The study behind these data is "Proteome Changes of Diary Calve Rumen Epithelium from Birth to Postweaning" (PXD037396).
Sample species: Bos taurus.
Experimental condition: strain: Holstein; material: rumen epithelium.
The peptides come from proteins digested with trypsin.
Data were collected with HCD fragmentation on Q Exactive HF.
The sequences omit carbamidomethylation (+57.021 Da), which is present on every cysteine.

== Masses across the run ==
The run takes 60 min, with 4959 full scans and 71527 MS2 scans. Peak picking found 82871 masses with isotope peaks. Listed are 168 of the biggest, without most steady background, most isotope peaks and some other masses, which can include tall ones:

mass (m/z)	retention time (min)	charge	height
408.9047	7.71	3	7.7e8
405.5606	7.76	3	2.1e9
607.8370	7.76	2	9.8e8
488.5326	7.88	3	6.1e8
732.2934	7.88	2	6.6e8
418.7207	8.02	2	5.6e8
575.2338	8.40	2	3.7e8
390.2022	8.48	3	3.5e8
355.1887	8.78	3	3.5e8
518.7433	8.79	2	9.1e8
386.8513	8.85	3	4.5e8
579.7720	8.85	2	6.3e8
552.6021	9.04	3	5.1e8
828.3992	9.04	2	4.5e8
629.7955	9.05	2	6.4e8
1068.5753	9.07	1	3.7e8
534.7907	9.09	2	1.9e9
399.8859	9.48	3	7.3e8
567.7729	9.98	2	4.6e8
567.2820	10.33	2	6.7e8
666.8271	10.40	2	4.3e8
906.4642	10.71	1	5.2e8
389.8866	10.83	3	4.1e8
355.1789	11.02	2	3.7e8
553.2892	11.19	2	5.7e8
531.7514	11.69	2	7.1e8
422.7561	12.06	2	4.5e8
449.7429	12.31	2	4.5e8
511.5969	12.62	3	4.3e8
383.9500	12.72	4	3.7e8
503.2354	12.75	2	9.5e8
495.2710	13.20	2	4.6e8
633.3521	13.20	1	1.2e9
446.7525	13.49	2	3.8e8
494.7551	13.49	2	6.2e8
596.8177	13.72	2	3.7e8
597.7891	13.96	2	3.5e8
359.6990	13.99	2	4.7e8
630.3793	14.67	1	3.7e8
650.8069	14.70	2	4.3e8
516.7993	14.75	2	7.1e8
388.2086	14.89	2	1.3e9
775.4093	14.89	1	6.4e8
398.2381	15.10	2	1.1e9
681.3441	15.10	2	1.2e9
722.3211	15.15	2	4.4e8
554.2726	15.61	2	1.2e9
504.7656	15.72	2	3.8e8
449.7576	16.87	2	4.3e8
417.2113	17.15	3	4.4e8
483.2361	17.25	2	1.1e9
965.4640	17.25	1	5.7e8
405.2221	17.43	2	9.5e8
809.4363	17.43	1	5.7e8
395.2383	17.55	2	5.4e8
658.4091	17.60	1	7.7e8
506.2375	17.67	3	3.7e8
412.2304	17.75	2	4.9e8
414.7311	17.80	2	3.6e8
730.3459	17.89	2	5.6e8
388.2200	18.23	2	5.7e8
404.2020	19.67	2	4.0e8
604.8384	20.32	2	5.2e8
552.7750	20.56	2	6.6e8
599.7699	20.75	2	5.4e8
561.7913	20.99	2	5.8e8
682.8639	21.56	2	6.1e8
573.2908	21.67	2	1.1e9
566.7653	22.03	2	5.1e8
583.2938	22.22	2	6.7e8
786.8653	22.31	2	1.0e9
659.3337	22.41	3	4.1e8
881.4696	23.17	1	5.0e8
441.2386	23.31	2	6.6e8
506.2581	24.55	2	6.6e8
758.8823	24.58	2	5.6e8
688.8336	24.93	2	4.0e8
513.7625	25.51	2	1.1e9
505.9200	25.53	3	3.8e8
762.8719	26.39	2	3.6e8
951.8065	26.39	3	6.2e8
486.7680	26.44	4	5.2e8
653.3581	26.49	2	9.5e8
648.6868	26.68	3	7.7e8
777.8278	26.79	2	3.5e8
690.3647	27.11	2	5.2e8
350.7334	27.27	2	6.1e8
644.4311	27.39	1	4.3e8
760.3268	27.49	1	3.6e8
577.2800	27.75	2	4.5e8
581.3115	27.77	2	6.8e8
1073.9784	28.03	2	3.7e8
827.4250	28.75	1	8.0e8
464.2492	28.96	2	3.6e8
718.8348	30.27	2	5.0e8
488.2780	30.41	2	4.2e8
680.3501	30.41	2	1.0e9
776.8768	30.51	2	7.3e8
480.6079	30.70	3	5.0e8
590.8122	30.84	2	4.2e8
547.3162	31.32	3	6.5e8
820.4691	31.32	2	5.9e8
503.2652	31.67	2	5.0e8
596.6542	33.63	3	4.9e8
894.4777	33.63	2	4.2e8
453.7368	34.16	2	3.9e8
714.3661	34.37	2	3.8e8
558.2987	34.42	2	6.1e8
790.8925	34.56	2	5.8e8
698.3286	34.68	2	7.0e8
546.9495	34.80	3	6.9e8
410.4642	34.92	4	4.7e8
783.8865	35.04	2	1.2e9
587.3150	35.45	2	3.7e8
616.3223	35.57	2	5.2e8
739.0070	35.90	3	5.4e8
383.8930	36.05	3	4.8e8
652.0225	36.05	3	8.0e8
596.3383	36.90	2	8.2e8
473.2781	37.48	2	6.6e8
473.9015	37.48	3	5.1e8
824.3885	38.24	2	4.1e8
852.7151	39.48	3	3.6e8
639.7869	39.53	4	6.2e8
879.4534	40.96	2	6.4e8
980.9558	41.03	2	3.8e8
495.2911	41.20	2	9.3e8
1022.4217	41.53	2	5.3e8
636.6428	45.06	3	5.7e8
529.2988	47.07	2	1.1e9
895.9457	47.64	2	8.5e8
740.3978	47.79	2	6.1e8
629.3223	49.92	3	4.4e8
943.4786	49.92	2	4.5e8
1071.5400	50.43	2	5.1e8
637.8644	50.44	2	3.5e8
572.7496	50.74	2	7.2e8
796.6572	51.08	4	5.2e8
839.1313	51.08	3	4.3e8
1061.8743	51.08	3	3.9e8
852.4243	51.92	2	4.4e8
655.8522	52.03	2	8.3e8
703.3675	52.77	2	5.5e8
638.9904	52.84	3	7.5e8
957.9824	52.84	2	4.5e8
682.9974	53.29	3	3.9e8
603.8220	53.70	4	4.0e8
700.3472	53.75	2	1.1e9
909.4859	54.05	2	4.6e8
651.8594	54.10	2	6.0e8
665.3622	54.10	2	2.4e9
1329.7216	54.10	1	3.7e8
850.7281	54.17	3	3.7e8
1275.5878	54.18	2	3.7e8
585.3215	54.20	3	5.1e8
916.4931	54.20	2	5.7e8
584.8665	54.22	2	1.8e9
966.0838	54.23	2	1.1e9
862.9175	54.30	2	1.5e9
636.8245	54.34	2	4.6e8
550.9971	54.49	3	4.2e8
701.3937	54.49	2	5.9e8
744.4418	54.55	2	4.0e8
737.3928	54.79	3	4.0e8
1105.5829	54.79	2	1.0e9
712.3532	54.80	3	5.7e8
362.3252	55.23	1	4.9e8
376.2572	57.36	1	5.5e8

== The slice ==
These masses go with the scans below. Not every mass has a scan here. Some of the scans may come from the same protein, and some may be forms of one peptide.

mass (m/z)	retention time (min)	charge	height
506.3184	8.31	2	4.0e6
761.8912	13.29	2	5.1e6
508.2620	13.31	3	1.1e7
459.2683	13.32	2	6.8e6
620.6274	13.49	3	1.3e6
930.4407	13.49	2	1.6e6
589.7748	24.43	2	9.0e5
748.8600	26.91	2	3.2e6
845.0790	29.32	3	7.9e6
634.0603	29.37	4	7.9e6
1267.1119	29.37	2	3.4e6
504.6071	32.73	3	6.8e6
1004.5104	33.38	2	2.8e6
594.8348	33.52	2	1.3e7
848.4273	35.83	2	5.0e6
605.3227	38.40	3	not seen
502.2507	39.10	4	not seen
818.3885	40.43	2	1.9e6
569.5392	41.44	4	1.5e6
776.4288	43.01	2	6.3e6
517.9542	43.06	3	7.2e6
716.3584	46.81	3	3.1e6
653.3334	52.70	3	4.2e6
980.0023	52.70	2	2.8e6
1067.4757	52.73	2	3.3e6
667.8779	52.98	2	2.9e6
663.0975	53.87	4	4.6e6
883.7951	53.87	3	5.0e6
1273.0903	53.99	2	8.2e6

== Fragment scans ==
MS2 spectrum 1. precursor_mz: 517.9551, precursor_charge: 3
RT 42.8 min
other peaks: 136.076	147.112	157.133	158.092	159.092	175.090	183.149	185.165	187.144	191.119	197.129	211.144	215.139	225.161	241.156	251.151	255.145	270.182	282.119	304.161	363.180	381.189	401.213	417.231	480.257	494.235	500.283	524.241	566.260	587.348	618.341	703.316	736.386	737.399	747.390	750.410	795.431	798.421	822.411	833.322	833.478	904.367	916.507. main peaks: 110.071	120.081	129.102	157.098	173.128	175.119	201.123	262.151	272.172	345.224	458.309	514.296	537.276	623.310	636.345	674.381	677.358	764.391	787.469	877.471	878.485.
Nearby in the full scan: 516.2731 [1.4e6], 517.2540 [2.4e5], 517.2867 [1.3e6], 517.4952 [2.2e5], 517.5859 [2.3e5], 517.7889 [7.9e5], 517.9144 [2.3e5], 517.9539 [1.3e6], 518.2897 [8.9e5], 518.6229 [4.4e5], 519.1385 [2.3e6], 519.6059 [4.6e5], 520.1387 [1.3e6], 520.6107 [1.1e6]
Assignments:
imm(H)	110.071
y1-NH3	158.092
y1	175.119
b3	282.119
y3	345.224
b4-H2O	363.180
b4	381.189
y4	458.309
b5	480.257
b6	537.276
y5	587.348
b7-H2O	618.341
b7	636.345
y6	674.381
y7	787.469
b9	878.485
y8	916.507
Candidates, best first:
  GHSVVGVEISELGIR, 0.99
Probable second peptide in the scan: GVLSYLEPR, charge 2, m/z 517.29; its peaks: b2 157.098, b3 270.182, y2 272.172, y3 401.213, y4 514.296, y5 677.358, y6 764.391

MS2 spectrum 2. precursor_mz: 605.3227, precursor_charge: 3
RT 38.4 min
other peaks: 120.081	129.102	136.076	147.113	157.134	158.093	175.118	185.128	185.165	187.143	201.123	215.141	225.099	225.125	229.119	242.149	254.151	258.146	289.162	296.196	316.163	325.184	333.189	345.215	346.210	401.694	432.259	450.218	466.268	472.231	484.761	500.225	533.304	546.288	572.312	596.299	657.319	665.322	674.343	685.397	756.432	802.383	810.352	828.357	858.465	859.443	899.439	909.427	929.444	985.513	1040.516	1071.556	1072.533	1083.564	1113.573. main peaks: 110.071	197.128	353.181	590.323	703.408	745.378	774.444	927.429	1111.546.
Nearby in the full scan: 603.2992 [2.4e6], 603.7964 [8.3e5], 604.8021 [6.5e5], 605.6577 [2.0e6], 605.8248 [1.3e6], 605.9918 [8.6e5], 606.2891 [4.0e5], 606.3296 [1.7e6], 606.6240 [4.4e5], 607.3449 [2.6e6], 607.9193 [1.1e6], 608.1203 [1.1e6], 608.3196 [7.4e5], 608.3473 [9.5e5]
Assignments:
imm(H)	110.071
imm(F)	120.081
internal-LA-CO	157.134
y1-NH3	158.093
y1	175.118
internal-LA	185.128
internal-TV	201.123
internal-AIG	242.149
y5-H2O^2+	258.146
y3-NH3	316.163
y3	333.189
y4	432.259
a5	472.231
b5	500.225
y5	533.304
y6-H2O	572.312
y6	590.323
y7-H2O	685.397
y7	703.408
y8-H2O	756.432
y8	774.444
b9-H2O	810.352
b9	828.357
a10	899.439
b10-H2O	909.427
b10	927.429
b11	1040.516
b12	1111.546
Candidates, best first:
  SAGFHPSGSVLAIGTVTGR, 0.99

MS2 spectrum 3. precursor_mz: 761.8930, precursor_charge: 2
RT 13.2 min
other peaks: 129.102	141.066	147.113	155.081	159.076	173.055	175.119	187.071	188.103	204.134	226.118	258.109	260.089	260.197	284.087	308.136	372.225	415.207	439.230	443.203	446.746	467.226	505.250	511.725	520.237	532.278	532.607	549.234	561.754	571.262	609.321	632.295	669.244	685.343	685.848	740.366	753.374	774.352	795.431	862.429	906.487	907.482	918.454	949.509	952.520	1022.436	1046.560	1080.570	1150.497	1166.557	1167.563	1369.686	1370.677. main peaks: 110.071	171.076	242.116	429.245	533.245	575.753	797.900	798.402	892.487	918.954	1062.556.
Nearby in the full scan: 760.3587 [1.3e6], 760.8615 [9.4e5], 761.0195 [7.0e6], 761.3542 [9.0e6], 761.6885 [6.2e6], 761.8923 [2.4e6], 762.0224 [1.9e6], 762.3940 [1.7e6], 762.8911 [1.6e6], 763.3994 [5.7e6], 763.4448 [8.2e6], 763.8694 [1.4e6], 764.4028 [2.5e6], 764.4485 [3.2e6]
Assignments:
imm(H)	110.071
y1-H2O	129.102
b2-H2O	141.066
y1	147.113
b2	159.076
y2	260.197
a4	415.207
b4	443.203
b9^2+	511.725
y9-NH3^2+	532.278
b5	571.262
b10^2+	575.753
y10^2+	609.321
b11^2+	632.295
precursor-NH3^2+	753.374
y8	952.520
b9	1022.436
y9-H2O	1062.556
y9	1080.570
b10	1150.497
Candidates, best first:
  TGFHQEQGHQLLK, 0.99

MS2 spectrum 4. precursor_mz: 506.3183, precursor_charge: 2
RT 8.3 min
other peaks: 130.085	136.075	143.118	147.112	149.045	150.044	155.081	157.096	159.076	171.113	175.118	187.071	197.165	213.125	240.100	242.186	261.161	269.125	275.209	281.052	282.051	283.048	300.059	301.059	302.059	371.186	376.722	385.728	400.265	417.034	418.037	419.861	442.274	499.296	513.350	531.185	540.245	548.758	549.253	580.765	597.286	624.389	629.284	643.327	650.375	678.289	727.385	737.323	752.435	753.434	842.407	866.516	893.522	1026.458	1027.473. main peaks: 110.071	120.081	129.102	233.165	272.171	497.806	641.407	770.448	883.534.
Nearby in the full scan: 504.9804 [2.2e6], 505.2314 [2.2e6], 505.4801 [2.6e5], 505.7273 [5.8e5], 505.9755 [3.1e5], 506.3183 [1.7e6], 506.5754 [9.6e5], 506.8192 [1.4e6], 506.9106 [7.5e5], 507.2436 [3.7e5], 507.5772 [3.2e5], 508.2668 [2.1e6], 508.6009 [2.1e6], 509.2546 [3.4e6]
Assignments:
y1	175.118
b2	242.186
y2	272.171
y6-H2O^2+	376.722
y6^2+	385.728
y3	400.265
y7^2+	442.274
precursor-NH3^2+	497.806
y4	513.350
y5-NH3	624.389
y5	641.407
y6-H2O	752.435
y6	770.448
y7-NH3	866.516
y7	883.534
Candidates, best first:
  KLEQLKPR, 0.99

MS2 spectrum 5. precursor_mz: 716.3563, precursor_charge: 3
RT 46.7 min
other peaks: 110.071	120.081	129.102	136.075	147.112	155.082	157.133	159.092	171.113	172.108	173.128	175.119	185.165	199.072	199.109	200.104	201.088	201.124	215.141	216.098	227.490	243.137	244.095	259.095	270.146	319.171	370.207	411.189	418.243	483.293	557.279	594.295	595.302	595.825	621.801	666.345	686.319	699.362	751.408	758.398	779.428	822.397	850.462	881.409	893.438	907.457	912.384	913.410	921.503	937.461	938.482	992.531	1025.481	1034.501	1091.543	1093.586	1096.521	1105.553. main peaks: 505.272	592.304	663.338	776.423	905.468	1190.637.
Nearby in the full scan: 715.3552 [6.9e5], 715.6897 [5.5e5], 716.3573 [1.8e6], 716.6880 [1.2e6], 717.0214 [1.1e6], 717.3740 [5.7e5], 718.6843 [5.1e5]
Assignments:
a2	172.108
y1	175.119
b2	200.104
internal-AE	201.088
y3	319.171
b4-NH3	411.189
y4	418.243
y5	505.272
b10^2+	557.279
y6	592.304
b11^2+	621.801
y7	663.338
b12^2+	686.319
y8	776.423
y9	905.468
b8-NH3	912.384
b9-NH3	1025.481
y10	1034.501
b10-NH3	1096.521
y11	1105.553
Candidates, best first:
  QADLEKDELAEELASSVSGR, 0.99

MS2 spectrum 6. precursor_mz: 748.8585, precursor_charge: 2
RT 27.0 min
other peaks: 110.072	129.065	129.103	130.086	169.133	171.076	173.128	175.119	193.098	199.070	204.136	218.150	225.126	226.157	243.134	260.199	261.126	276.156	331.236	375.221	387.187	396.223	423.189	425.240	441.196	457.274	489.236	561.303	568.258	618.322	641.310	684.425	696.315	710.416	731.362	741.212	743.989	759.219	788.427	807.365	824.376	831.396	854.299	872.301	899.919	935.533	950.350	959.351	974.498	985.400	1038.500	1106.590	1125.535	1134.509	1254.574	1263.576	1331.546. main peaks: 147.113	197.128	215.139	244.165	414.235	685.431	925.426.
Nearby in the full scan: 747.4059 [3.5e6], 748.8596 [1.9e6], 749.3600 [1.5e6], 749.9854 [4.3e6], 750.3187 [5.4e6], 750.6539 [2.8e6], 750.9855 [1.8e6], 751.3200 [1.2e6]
Assignments:
y1-H2O	129.103
y1-NH3	130.086
y1	147.113
a2	215.139
b2-H2O	225.126
b2	243.134
y2	276.156
y3-H2O	387.187
b4-H2O	441.196
y4	568.258
y5	696.315
y6-NH3	807.365
y6	824.376
y7	925.426
y8	1038.500
y9	1125.535
y10	1254.574
Candidates, best first:
  EIESLTQQYEEK, 0.99

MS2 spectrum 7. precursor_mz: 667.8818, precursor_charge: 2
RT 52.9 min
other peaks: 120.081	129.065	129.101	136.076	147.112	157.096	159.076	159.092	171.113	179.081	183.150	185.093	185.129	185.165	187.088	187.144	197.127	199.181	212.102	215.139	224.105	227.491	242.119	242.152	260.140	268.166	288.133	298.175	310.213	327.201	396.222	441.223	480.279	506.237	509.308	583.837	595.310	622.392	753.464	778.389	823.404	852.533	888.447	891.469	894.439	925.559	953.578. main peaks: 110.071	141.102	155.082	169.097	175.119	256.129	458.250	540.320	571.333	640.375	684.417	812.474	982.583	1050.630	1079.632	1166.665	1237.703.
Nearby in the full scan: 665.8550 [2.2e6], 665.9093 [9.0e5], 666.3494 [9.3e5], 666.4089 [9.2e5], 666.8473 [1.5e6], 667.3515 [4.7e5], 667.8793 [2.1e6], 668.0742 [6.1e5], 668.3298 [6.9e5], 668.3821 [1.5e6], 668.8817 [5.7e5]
Assignments:
a2	141.102
internal-PG	155.082
internal-SP-CO	157.096
internal-AS	159.076
imm(W)	159.092
b2	169.097
internal-GL	171.113
y1	175.119
internal-SP	185.093
b3	256.129
internal-PGL	268.166
internal-PGLQ	396.222
y3-NH3	441.223
y3	458.250
internal-PGLQL	509.308
y9^2+	540.320
y4	571.333
y10^2+	583.837
internal-PGLQLL	622.392
y5	684.417
y6	812.474
y7	925.559
y8	982.583
y9	1079.632
y10	1166.665
y11	1237.703
Candidates, best first:
  PASPGLQLLPWR, 0.99

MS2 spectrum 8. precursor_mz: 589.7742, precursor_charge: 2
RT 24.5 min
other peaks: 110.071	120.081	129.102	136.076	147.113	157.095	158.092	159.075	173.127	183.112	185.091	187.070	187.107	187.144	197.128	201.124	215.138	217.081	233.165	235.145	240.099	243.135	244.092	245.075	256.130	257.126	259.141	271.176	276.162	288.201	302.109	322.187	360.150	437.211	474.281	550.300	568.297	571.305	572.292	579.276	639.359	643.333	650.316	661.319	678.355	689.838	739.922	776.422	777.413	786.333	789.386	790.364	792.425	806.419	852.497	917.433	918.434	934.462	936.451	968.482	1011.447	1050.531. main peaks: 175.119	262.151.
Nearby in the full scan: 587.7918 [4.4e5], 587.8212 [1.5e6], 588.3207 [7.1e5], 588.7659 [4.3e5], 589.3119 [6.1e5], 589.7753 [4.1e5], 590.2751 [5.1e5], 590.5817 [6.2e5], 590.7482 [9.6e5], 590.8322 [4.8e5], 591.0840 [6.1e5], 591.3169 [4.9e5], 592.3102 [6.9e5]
Assignments:
imm(F)	120.081
y1-NH3	158.092
y1	175.119
a2	217.081
b2	245.075
y2	322.187
y3	437.211
y4	550.300
y5-NH3	661.319
y5	678.355
y6-NH3	789.386
y6	806.419
y7-NH3	917.433
y7-NH3 M+1	918.434
y7	934.462
Candidates, best first:
  DEQQQLDFR, 0.99

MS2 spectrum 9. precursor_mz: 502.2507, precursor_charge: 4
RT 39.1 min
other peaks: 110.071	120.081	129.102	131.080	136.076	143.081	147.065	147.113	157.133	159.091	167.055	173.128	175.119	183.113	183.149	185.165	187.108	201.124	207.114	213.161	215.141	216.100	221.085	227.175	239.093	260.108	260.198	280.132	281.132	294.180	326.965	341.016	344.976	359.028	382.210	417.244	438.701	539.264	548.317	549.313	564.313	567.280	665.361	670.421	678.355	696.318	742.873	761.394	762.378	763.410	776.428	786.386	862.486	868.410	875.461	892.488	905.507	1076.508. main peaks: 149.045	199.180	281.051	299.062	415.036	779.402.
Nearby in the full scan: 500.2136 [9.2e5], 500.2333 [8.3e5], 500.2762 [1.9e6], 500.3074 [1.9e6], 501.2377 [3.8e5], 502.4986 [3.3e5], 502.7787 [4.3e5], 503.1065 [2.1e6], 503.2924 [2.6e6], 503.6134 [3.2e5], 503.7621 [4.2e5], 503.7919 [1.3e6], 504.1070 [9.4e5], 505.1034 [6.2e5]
Assignments:
imm(H)	110.071
imm(F)	120.081
imm(Y)	136.076
a2	173.128
y1	175.119
b2-H2O	183.113
b2	201.124
y3	417.244
y12^2+	742.873
y13^2+	786.386
y8	1076.508
Candidates, best first:
  ISAYSALSHPYFHDLER, 0.90

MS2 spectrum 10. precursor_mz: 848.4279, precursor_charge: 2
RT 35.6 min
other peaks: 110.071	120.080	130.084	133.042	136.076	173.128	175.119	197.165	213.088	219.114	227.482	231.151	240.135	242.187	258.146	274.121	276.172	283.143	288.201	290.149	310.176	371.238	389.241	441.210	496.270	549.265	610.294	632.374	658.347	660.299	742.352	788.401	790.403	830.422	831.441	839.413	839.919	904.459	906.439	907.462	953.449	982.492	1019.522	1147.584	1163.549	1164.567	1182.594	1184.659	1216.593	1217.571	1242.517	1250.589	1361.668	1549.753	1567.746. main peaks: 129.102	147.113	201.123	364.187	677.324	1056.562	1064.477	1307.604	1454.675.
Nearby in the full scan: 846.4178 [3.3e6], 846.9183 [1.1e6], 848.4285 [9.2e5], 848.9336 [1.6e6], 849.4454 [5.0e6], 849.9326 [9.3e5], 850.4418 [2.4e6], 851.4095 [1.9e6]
Assignments:
imm(F)	120.080
y1-H2O	129.102
y1-NH3	130.084
imm(C(cam))	133.042
y1	147.113
b2	242.187
y2-H2O	258.146
internal-CL	274.121
b3-H2O	371.238
y3	389.241
y4	549.265
b6	632.374
y5-NH3	660.299
y5	677.324
y6	790.403
precursor-H2O^2+	839.413
precursor-NH3^2+	839.919
y7	904.459
b8	906.439
b9	1019.522
y8	1064.477
b10	1147.584
y9	1163.549
y10	1250.589
b11	1307.604
y12	1454.675
b13	1549.753
y13	1567.746
Candidates, best first:
  KLFGSVCNIQCLEK, 0.99

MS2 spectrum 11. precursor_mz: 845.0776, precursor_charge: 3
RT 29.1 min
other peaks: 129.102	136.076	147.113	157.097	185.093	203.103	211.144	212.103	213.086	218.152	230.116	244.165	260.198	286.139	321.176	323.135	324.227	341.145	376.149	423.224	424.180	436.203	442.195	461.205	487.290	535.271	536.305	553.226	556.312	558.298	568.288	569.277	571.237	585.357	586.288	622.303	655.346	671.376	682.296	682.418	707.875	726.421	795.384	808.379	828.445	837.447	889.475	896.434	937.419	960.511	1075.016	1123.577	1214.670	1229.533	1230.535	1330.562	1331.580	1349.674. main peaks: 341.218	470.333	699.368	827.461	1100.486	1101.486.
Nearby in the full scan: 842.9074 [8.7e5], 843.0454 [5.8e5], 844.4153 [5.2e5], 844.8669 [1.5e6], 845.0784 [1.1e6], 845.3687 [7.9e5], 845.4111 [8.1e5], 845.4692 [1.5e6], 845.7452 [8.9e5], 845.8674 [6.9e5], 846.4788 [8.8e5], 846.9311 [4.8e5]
Assignments:
a2	129.102
imm(Y)	136.076
y1	147.113
b2	157.097
y2	244.165
b3	286.139
y3	341.218
internal-PEYA	461.205
y6	556.312
b6	682.296
y8	726.421
b7	795.384
y9	889.475
b8	896.434
y10	960.511
y19^2+	1075.016
y11	1123.577
y13	1349.674
Candidates, best first:
  VGEVCHITCKPEYAYGLAGSPPK, 0.99
Probable second peptide in the scan: ETQTEYEWSVDSSK, charge 2, m/z 844.87; its peaks: y3 321.176, y4 436.203, y5 535.271, y6 622.303, y7 808.379, y8 937.419, y9 1100.486, y10 1229.533

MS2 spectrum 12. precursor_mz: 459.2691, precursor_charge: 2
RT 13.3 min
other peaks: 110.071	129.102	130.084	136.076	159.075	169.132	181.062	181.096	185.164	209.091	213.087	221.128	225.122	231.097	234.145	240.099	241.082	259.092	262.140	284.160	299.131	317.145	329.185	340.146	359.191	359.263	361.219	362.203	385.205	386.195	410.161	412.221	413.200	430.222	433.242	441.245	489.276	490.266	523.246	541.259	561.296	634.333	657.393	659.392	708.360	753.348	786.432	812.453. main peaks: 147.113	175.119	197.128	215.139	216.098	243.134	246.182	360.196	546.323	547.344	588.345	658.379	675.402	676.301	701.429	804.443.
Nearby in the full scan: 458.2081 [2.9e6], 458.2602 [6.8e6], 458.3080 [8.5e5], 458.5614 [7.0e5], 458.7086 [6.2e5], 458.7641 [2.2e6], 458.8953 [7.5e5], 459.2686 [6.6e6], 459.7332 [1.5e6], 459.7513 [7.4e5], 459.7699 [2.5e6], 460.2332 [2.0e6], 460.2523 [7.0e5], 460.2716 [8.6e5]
Assignments:
y1-H2O	129.102
y1-NH3	130.084
y1	147.113
a2	215.139
b2-H2O	225.122
b2	243.134
y2	246.182
internal-QST	317.145
y3	359.263
b5-H2O	541.259
y5	547.344
y6-H2O	657.393
y6-NH3	658.379
y6	675.402
y7-H2O	786.432
y7	804.443
Candidates, best first:
  LEQSTIVK, 0.99

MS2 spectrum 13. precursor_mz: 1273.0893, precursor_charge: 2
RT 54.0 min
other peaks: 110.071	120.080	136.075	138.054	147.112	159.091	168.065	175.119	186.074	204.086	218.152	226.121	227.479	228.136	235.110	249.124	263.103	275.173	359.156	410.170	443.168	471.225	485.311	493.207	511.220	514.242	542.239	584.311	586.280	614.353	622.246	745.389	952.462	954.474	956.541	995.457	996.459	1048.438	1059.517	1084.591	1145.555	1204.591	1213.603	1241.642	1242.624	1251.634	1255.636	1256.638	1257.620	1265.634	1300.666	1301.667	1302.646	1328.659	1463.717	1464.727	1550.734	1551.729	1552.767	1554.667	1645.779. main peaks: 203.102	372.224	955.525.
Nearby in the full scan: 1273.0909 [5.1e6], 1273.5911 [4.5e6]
Assignments:
imm(F)	120.080
imm(Y)	136.075
y1	147.112
y2	218.152
internal-PGA	226.121
internal-NL	228.136
a2	235.110
internal-FT	249.124
b2	263.103
y3	275.173
internal-TEQ	359.156
y4	372.224
b3	410.170
internal-EPIM	471.225
y5	485.311
b4-H2O	493.207
b4	511.220
internal-PIMEI	584.311
y6	614.353
b5-H2O	622.246
y7	745.389
y9	955.525
b8	995.457
b8 M+1	996.459
y19-H2O^2+	1059.517
y10	1084.591
y11	1213.603
y12	1300.666
y12 M+1	1301.667
y13	1463.717
y13 M+1	1464.727
y14	1550.734
y14 M+1	1551.729
Candidates, best first:
  DFFTEQNLSYSEEPIMEIPGAK, 0.99

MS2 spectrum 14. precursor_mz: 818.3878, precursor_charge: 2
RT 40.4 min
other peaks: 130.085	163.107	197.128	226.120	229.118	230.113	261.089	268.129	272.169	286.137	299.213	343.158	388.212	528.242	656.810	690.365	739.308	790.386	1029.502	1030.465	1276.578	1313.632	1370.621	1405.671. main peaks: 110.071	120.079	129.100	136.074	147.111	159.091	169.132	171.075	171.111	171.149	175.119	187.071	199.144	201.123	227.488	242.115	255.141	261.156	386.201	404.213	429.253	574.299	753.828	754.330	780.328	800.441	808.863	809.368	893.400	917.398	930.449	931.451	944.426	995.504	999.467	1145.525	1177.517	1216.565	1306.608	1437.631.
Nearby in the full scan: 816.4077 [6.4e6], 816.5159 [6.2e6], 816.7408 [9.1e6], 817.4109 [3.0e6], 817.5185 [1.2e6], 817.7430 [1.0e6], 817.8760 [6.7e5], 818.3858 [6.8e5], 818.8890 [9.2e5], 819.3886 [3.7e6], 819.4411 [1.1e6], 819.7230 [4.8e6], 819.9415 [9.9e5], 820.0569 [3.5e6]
Assignments:
imm(H)	110.071
imm(F)	120.079
y1-NH3	130.085
y1	147.111
a2	171.149
b2	199.144
y2	261.156
y6	780.328
precursor-H2O^2+	809.368
y7	917.398
y8	1030.465
b9	1145.525
y10	1306.608
y11	1437.631
Candidates, best first:
  VVMEFLHECMVNK, 0.99

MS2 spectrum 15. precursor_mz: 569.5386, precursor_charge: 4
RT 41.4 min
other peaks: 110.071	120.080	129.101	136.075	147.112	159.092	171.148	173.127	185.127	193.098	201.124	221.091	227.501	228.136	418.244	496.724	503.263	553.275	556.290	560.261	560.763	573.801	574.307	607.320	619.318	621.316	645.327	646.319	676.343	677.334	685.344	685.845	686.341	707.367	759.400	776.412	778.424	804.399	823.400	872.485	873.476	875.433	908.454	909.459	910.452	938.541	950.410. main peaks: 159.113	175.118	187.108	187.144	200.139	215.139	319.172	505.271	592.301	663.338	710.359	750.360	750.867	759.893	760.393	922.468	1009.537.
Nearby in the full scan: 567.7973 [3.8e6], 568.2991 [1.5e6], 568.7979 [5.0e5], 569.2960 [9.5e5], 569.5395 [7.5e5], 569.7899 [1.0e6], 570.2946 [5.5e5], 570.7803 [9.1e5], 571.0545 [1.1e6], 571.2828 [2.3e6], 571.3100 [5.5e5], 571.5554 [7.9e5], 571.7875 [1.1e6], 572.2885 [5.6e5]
Compared with scan 5, this peptide measures about 128.08 Da heavier. The peaks in common include scan 5's y1, y3, y4, y5, y6, y7 and y8. Moved by the same mass, divided by the ion's charge: that scan's b10^2+ to 621.316 (b11^2+ here), b11^2+ to 685.845 (b12^2+ here), b12^2+ to 750.360 (b13^2+ here).
Assignments:
b2-H2O^2+	120.080
y1	175.118
y3	319.172
y4	418.244
y5	505.271
y11^2+	553.275
y6	592.301
b11^2+	621.316
y7-H2O	645.327
y7-NH3	646.319
y7	663.338
b12-NH3^2+	677.334
b6	685.344
b12^2+	685.845
b12^2+ M+1	686.341
b13^2+	750.360
b13^2+ M+1	750.867
y8-NH3	759.400
y8	776.412
y17-NH3^2+	908.454
b8-H2O	910.452
Candidates, best first:
  KQADLEKDELAEELASSVSGR, 0.99

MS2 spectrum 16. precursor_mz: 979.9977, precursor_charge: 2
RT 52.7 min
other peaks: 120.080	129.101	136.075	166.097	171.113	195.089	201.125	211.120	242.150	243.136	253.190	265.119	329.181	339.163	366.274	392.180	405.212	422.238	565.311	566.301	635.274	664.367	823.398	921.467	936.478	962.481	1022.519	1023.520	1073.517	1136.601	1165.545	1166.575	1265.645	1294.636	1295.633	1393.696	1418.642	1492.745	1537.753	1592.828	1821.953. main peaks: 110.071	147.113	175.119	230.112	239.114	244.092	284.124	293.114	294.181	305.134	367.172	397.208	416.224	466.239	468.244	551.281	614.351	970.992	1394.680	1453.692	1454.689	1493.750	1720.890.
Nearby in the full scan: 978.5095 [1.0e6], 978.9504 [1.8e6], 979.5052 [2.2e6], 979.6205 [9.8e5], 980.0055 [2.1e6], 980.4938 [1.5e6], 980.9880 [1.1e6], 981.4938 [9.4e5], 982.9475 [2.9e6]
Assignments:
imm(H)	110.071
imm(F)	120.080
y1-H2O	129.101
y1	147.113
a2	211.120
b2	239.114
y2	294.181
internal-TQV	329.181
b3	367.172
y3-NH3	405.212
y3	422.238
b4	466.239
y4	551.281
b5	565.311
y5	664.367
b7	823.398
y7	921.467
b8	936.478
precursor-NH3^2+	970.992
y8	1022.519
y8 M+1	1023.520
b10	1166.575
b11	1294.636
b11 M+1	1295.633
y11	1393.696
y12	1492.745
y12 M+1	1493.750
Candidates, best first:
  HTQVVEELTEQLEQFK selected as M+1, 0.99

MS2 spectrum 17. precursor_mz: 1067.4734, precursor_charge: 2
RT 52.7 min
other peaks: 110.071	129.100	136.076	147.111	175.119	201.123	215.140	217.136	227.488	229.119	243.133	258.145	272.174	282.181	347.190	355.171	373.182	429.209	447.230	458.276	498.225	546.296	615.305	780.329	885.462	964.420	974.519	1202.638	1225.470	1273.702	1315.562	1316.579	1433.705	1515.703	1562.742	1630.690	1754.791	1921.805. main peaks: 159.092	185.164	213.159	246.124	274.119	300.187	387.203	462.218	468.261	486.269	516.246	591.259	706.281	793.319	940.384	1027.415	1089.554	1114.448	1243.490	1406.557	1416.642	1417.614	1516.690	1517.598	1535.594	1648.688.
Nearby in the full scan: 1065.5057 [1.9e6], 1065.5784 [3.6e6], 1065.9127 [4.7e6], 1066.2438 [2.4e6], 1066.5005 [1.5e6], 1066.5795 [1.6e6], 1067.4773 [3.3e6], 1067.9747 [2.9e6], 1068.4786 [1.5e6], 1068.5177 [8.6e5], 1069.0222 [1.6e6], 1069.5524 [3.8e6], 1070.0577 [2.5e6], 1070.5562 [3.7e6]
Assignments:
y1-H2O	129.100
imm(Y)	136.076
y1	147.111
imm(W)	159.092
a2	185.164
b2	213.159
internal-LE-CO	215.140
internal-LE	243.133
internal-SW-CO	246.124
y2-H2O	258.145
internal-SW	274.119
b3-H2O	282.181
b3	300.187
y3	347.190
internal-SWL	387.203
internal-WLE	429.209
a4	458.276
y4	462.218
b4-H2O	468.261
b4	486.269
internal-SWLE	516.246
y5	591.259
y6	706.281
y7	793.319
y8	940.384
y9	1027.415
y10	1114.448
y11-H2O	1225.470
y11	1243.490
y12	1406.557
y13-H2O	1517.598
y13	1535.594
y14-H2O	1630.690
y14	1648.688
y16	1921.805
Candidates, best first:
  IVSWLEYESSFSDEDAEK, 0.99

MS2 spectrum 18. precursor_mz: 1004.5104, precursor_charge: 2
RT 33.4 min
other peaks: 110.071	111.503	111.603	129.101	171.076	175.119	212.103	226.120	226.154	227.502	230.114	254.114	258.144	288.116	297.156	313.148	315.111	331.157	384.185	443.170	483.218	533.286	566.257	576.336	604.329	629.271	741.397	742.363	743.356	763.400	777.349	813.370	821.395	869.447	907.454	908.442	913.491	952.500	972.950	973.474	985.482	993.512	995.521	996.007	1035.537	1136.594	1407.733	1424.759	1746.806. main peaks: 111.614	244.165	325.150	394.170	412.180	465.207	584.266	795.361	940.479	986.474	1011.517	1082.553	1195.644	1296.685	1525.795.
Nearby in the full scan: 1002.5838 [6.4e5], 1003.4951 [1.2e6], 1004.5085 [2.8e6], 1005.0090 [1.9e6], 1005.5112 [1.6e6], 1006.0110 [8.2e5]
Assignments:
imm(H)	110.071
y1-H2O	129.101
internal-TQ-H2O	212.103
a3	226.120
y2-H2O	226.154
internal-TQ	230.114
y2	244.165
b3	254.114
a4	297.156
internal-TQT-H2O	313.148
b4	325.150
internal-TQT	331.157
a5	384.185
b5-H2O	394.170
b5	412.180
b6-H2O	465.207
b6	483.218
y5	533.286
b7-H2O	566.257
b7	584.266
y6	604.329
y7	741.397
y15^2+	763.400
b9-H2O	795.361
b9	813.370
y8	869.447
b10-H2O	908.442
y9	940.479
y10-H2O	993.512
y10	1011.517
y11	1082.553
y12	1195.644
y13	1296.685
y14-NH3	1407.733
y14	1424.759
y15	1525.795
Candidates, best first:
  (pyro)-QAAASATQTIAAAQHATSTPK, 0.99

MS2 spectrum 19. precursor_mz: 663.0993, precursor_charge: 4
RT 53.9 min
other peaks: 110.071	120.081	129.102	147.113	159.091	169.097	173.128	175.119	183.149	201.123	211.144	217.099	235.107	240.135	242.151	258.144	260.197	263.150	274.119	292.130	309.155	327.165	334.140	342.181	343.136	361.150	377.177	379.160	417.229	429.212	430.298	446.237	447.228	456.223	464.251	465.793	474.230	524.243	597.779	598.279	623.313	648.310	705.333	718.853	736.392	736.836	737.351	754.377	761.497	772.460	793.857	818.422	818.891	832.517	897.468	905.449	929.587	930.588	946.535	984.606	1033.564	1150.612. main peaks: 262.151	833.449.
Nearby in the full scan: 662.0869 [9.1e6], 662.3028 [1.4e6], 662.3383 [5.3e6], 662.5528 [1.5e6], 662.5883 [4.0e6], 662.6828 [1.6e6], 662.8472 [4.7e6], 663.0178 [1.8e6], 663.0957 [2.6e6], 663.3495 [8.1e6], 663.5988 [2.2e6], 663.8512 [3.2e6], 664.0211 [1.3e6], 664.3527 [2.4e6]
Assignments:
imm(H)	110.071
y1-H2O	129.102
y1	147.113
y2	260.197
b9-H2O^2+	456.223
b11^2+	598.279
b13^2+	718.853
b14^2+	754.377
y7	772.460
b15^2+	818.891
Candidates, best first:
  KLDGEASDLHEQIAELQAQIAELK, 0.90

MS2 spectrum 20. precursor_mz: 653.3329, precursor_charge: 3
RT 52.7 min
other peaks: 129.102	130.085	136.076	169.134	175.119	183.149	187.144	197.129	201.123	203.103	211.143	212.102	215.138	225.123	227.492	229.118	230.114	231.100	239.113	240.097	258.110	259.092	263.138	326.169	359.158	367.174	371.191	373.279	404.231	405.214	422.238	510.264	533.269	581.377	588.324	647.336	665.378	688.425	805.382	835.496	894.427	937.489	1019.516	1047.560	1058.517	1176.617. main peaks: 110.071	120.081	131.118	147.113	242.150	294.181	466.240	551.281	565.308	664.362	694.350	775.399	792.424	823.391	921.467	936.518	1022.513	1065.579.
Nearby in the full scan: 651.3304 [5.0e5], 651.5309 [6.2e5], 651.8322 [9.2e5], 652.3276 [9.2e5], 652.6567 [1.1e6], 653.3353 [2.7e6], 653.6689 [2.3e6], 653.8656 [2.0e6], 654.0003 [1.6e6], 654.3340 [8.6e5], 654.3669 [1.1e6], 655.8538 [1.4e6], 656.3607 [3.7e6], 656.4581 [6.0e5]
Assignments:
imm(H)	110.071
imm(F)	120.081
y1-H2O	129.102
y1-NH3	130.085
y1	147.113
internal-LT-CO	187.144
internal-LT-H2O	197.129
internal-VE-CO	201.123
internal-TQ-H2O	212.102
internal-LT	215.138
internal-VE	229.118
internal-TQ	230.114
b2	239.113
internal-EQ-H2O	240.097
internal-QL	242.150
internal-EQ	258.110
internal-EE	259.092
y2	294.181
internal-TEQ	359.158
b3	367.174
internal-EQL	371.191
y3-H2O	404.231
y3-NH3	405.214
y3	422.238
b4	466.240
b9-H2O^2+	510.264
y4-H2O	533.269
y4	551.281
b5	565.308
y5	664.362
b6	694.350
y6-NH3	775.399
y6	792.424
b7-H2O	805.382
b7	823.391
y7	921.467
b9-H2O	1019.516
y8	1022.513
Candidates, best first:
  HTQVVEELTEQLEQFK, 0.99

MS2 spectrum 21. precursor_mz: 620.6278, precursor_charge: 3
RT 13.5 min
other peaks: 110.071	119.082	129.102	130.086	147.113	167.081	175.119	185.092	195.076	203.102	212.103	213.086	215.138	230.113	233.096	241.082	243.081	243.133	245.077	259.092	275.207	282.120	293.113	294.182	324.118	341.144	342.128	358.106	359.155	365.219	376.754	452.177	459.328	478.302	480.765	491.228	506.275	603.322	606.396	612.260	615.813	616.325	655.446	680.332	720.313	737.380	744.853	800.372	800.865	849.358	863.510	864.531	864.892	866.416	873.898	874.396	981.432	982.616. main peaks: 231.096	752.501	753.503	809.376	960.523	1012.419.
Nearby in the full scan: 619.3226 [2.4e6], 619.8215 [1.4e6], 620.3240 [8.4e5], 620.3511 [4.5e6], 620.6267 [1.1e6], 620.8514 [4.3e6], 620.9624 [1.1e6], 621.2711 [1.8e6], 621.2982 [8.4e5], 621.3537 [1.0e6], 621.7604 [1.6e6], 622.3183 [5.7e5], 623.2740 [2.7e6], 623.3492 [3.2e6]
Assignments:
y1	175.119
a2	215.138
b2	243.133
y10^2+	615.813
y11^2+	680.332
y12^2+	744.853
y13-H2O^2+	800.372
y13-NH3^2+	800.865
y13^2+	809.376
y14-H2O^2+	864.892
y14^2+	873.898
y14^2+ M+1	874.396
Candidates, best first:
  LEEEEDRSQQLQAER, 0.90

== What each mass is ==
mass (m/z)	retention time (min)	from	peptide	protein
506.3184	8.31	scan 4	KLEQLKPR	TLN1
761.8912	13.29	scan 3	TGFHQEQGHQLLK	TPMT
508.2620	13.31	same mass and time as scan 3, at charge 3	TGFHQEQGHQLLK	TPMT
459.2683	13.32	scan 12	LEQSTIVK	FKBP4
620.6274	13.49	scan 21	LEEEEDRSQQLQAER	MYH11
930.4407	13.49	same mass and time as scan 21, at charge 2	LEEEEDRSQQLQAER	MYH11
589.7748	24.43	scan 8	DEQQQLDFR	PTK7
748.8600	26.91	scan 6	EIESLTQQYEEK	MYH11
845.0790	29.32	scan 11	VGEVCHITCKPEYAYGLAGSPPK	FKBP4
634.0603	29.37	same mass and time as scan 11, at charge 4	VGEVCHITCKPEYAYGLAGSPPK	FKBP4
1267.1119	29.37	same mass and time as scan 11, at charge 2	VGEVCHITCKPEYAYGLAGSPPK	FKBP4
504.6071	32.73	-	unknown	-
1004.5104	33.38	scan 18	(pyro)-QAAASATQTIAAAQHATSTPK	TLN1
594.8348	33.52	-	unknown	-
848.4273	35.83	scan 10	KLFGSVCNIQCLEK	TPMT
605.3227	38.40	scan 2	SAGFHPSGSVLAIGTVTGR	EML2
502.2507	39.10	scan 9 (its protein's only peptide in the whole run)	ISAYSALSHPYFHDLER	CDK6 (rests on one peptide)
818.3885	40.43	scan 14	VVMEFLHECMVNK	ZNF326
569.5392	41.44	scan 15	KQADLEKDELAEELASSVSGR	MYH11
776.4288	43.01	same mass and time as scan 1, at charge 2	GHSVVGVEISELGIR	TPMT
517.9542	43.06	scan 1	GHSVVGVEISELGIR	TPMT
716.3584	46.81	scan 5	QADLEKDELAEELASSVSGR	MYH11
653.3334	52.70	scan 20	HTQVVEELTEQLEQFK	MYH11
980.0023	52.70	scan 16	HTQVVEELTEQLEQFK selected as M+1	MYH11
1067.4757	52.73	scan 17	IVSWLEYESSFSDEDAEK	FKBP4
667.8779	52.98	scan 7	PASPGLQLLPWR	PPP1R13L
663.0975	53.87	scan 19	KLDGEASDLHEQIAELQAQIAELK	MYH11
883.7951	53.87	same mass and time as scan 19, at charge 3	KLDGEASDLHEQIAELQAQIAELK	MYH11
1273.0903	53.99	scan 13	DFFTEQNLSYSEEPIMEIPGAK	TPMT

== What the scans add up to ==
- Scans 1, 3, 10 and 13: 4 peptides of Thiopurine S-methyltransferase (TPMT, Q17QQ2). These scans cover residues 38-50, 83-119 and 206-219 of its 245 residues.
- Scans 4 and 18: 2 peptides of Talin 1 (TLN1, A0AAA9RW41). These scans cover residues 940-960 and 2339-2346 of its 2558 residues.
- Scans 5, 6, 15, 16, 19, 20 and 21: 6 peptides of Myosin-11 (MYH11, A0A3Q1LWN6). These scans cover residues 938-952, 1066-1089, 1208-1223, 1407-1418 and 1711-1731 of its 1979 residues.
- Scans 11, 12 and 17: 3 peptides of Peptidyl-prolyl cis-trans isomerase FKBP4 (FKBP4, Q9TRY0). These scans cover residues 99-121, 267-274 and 296-313 of its 459 residues.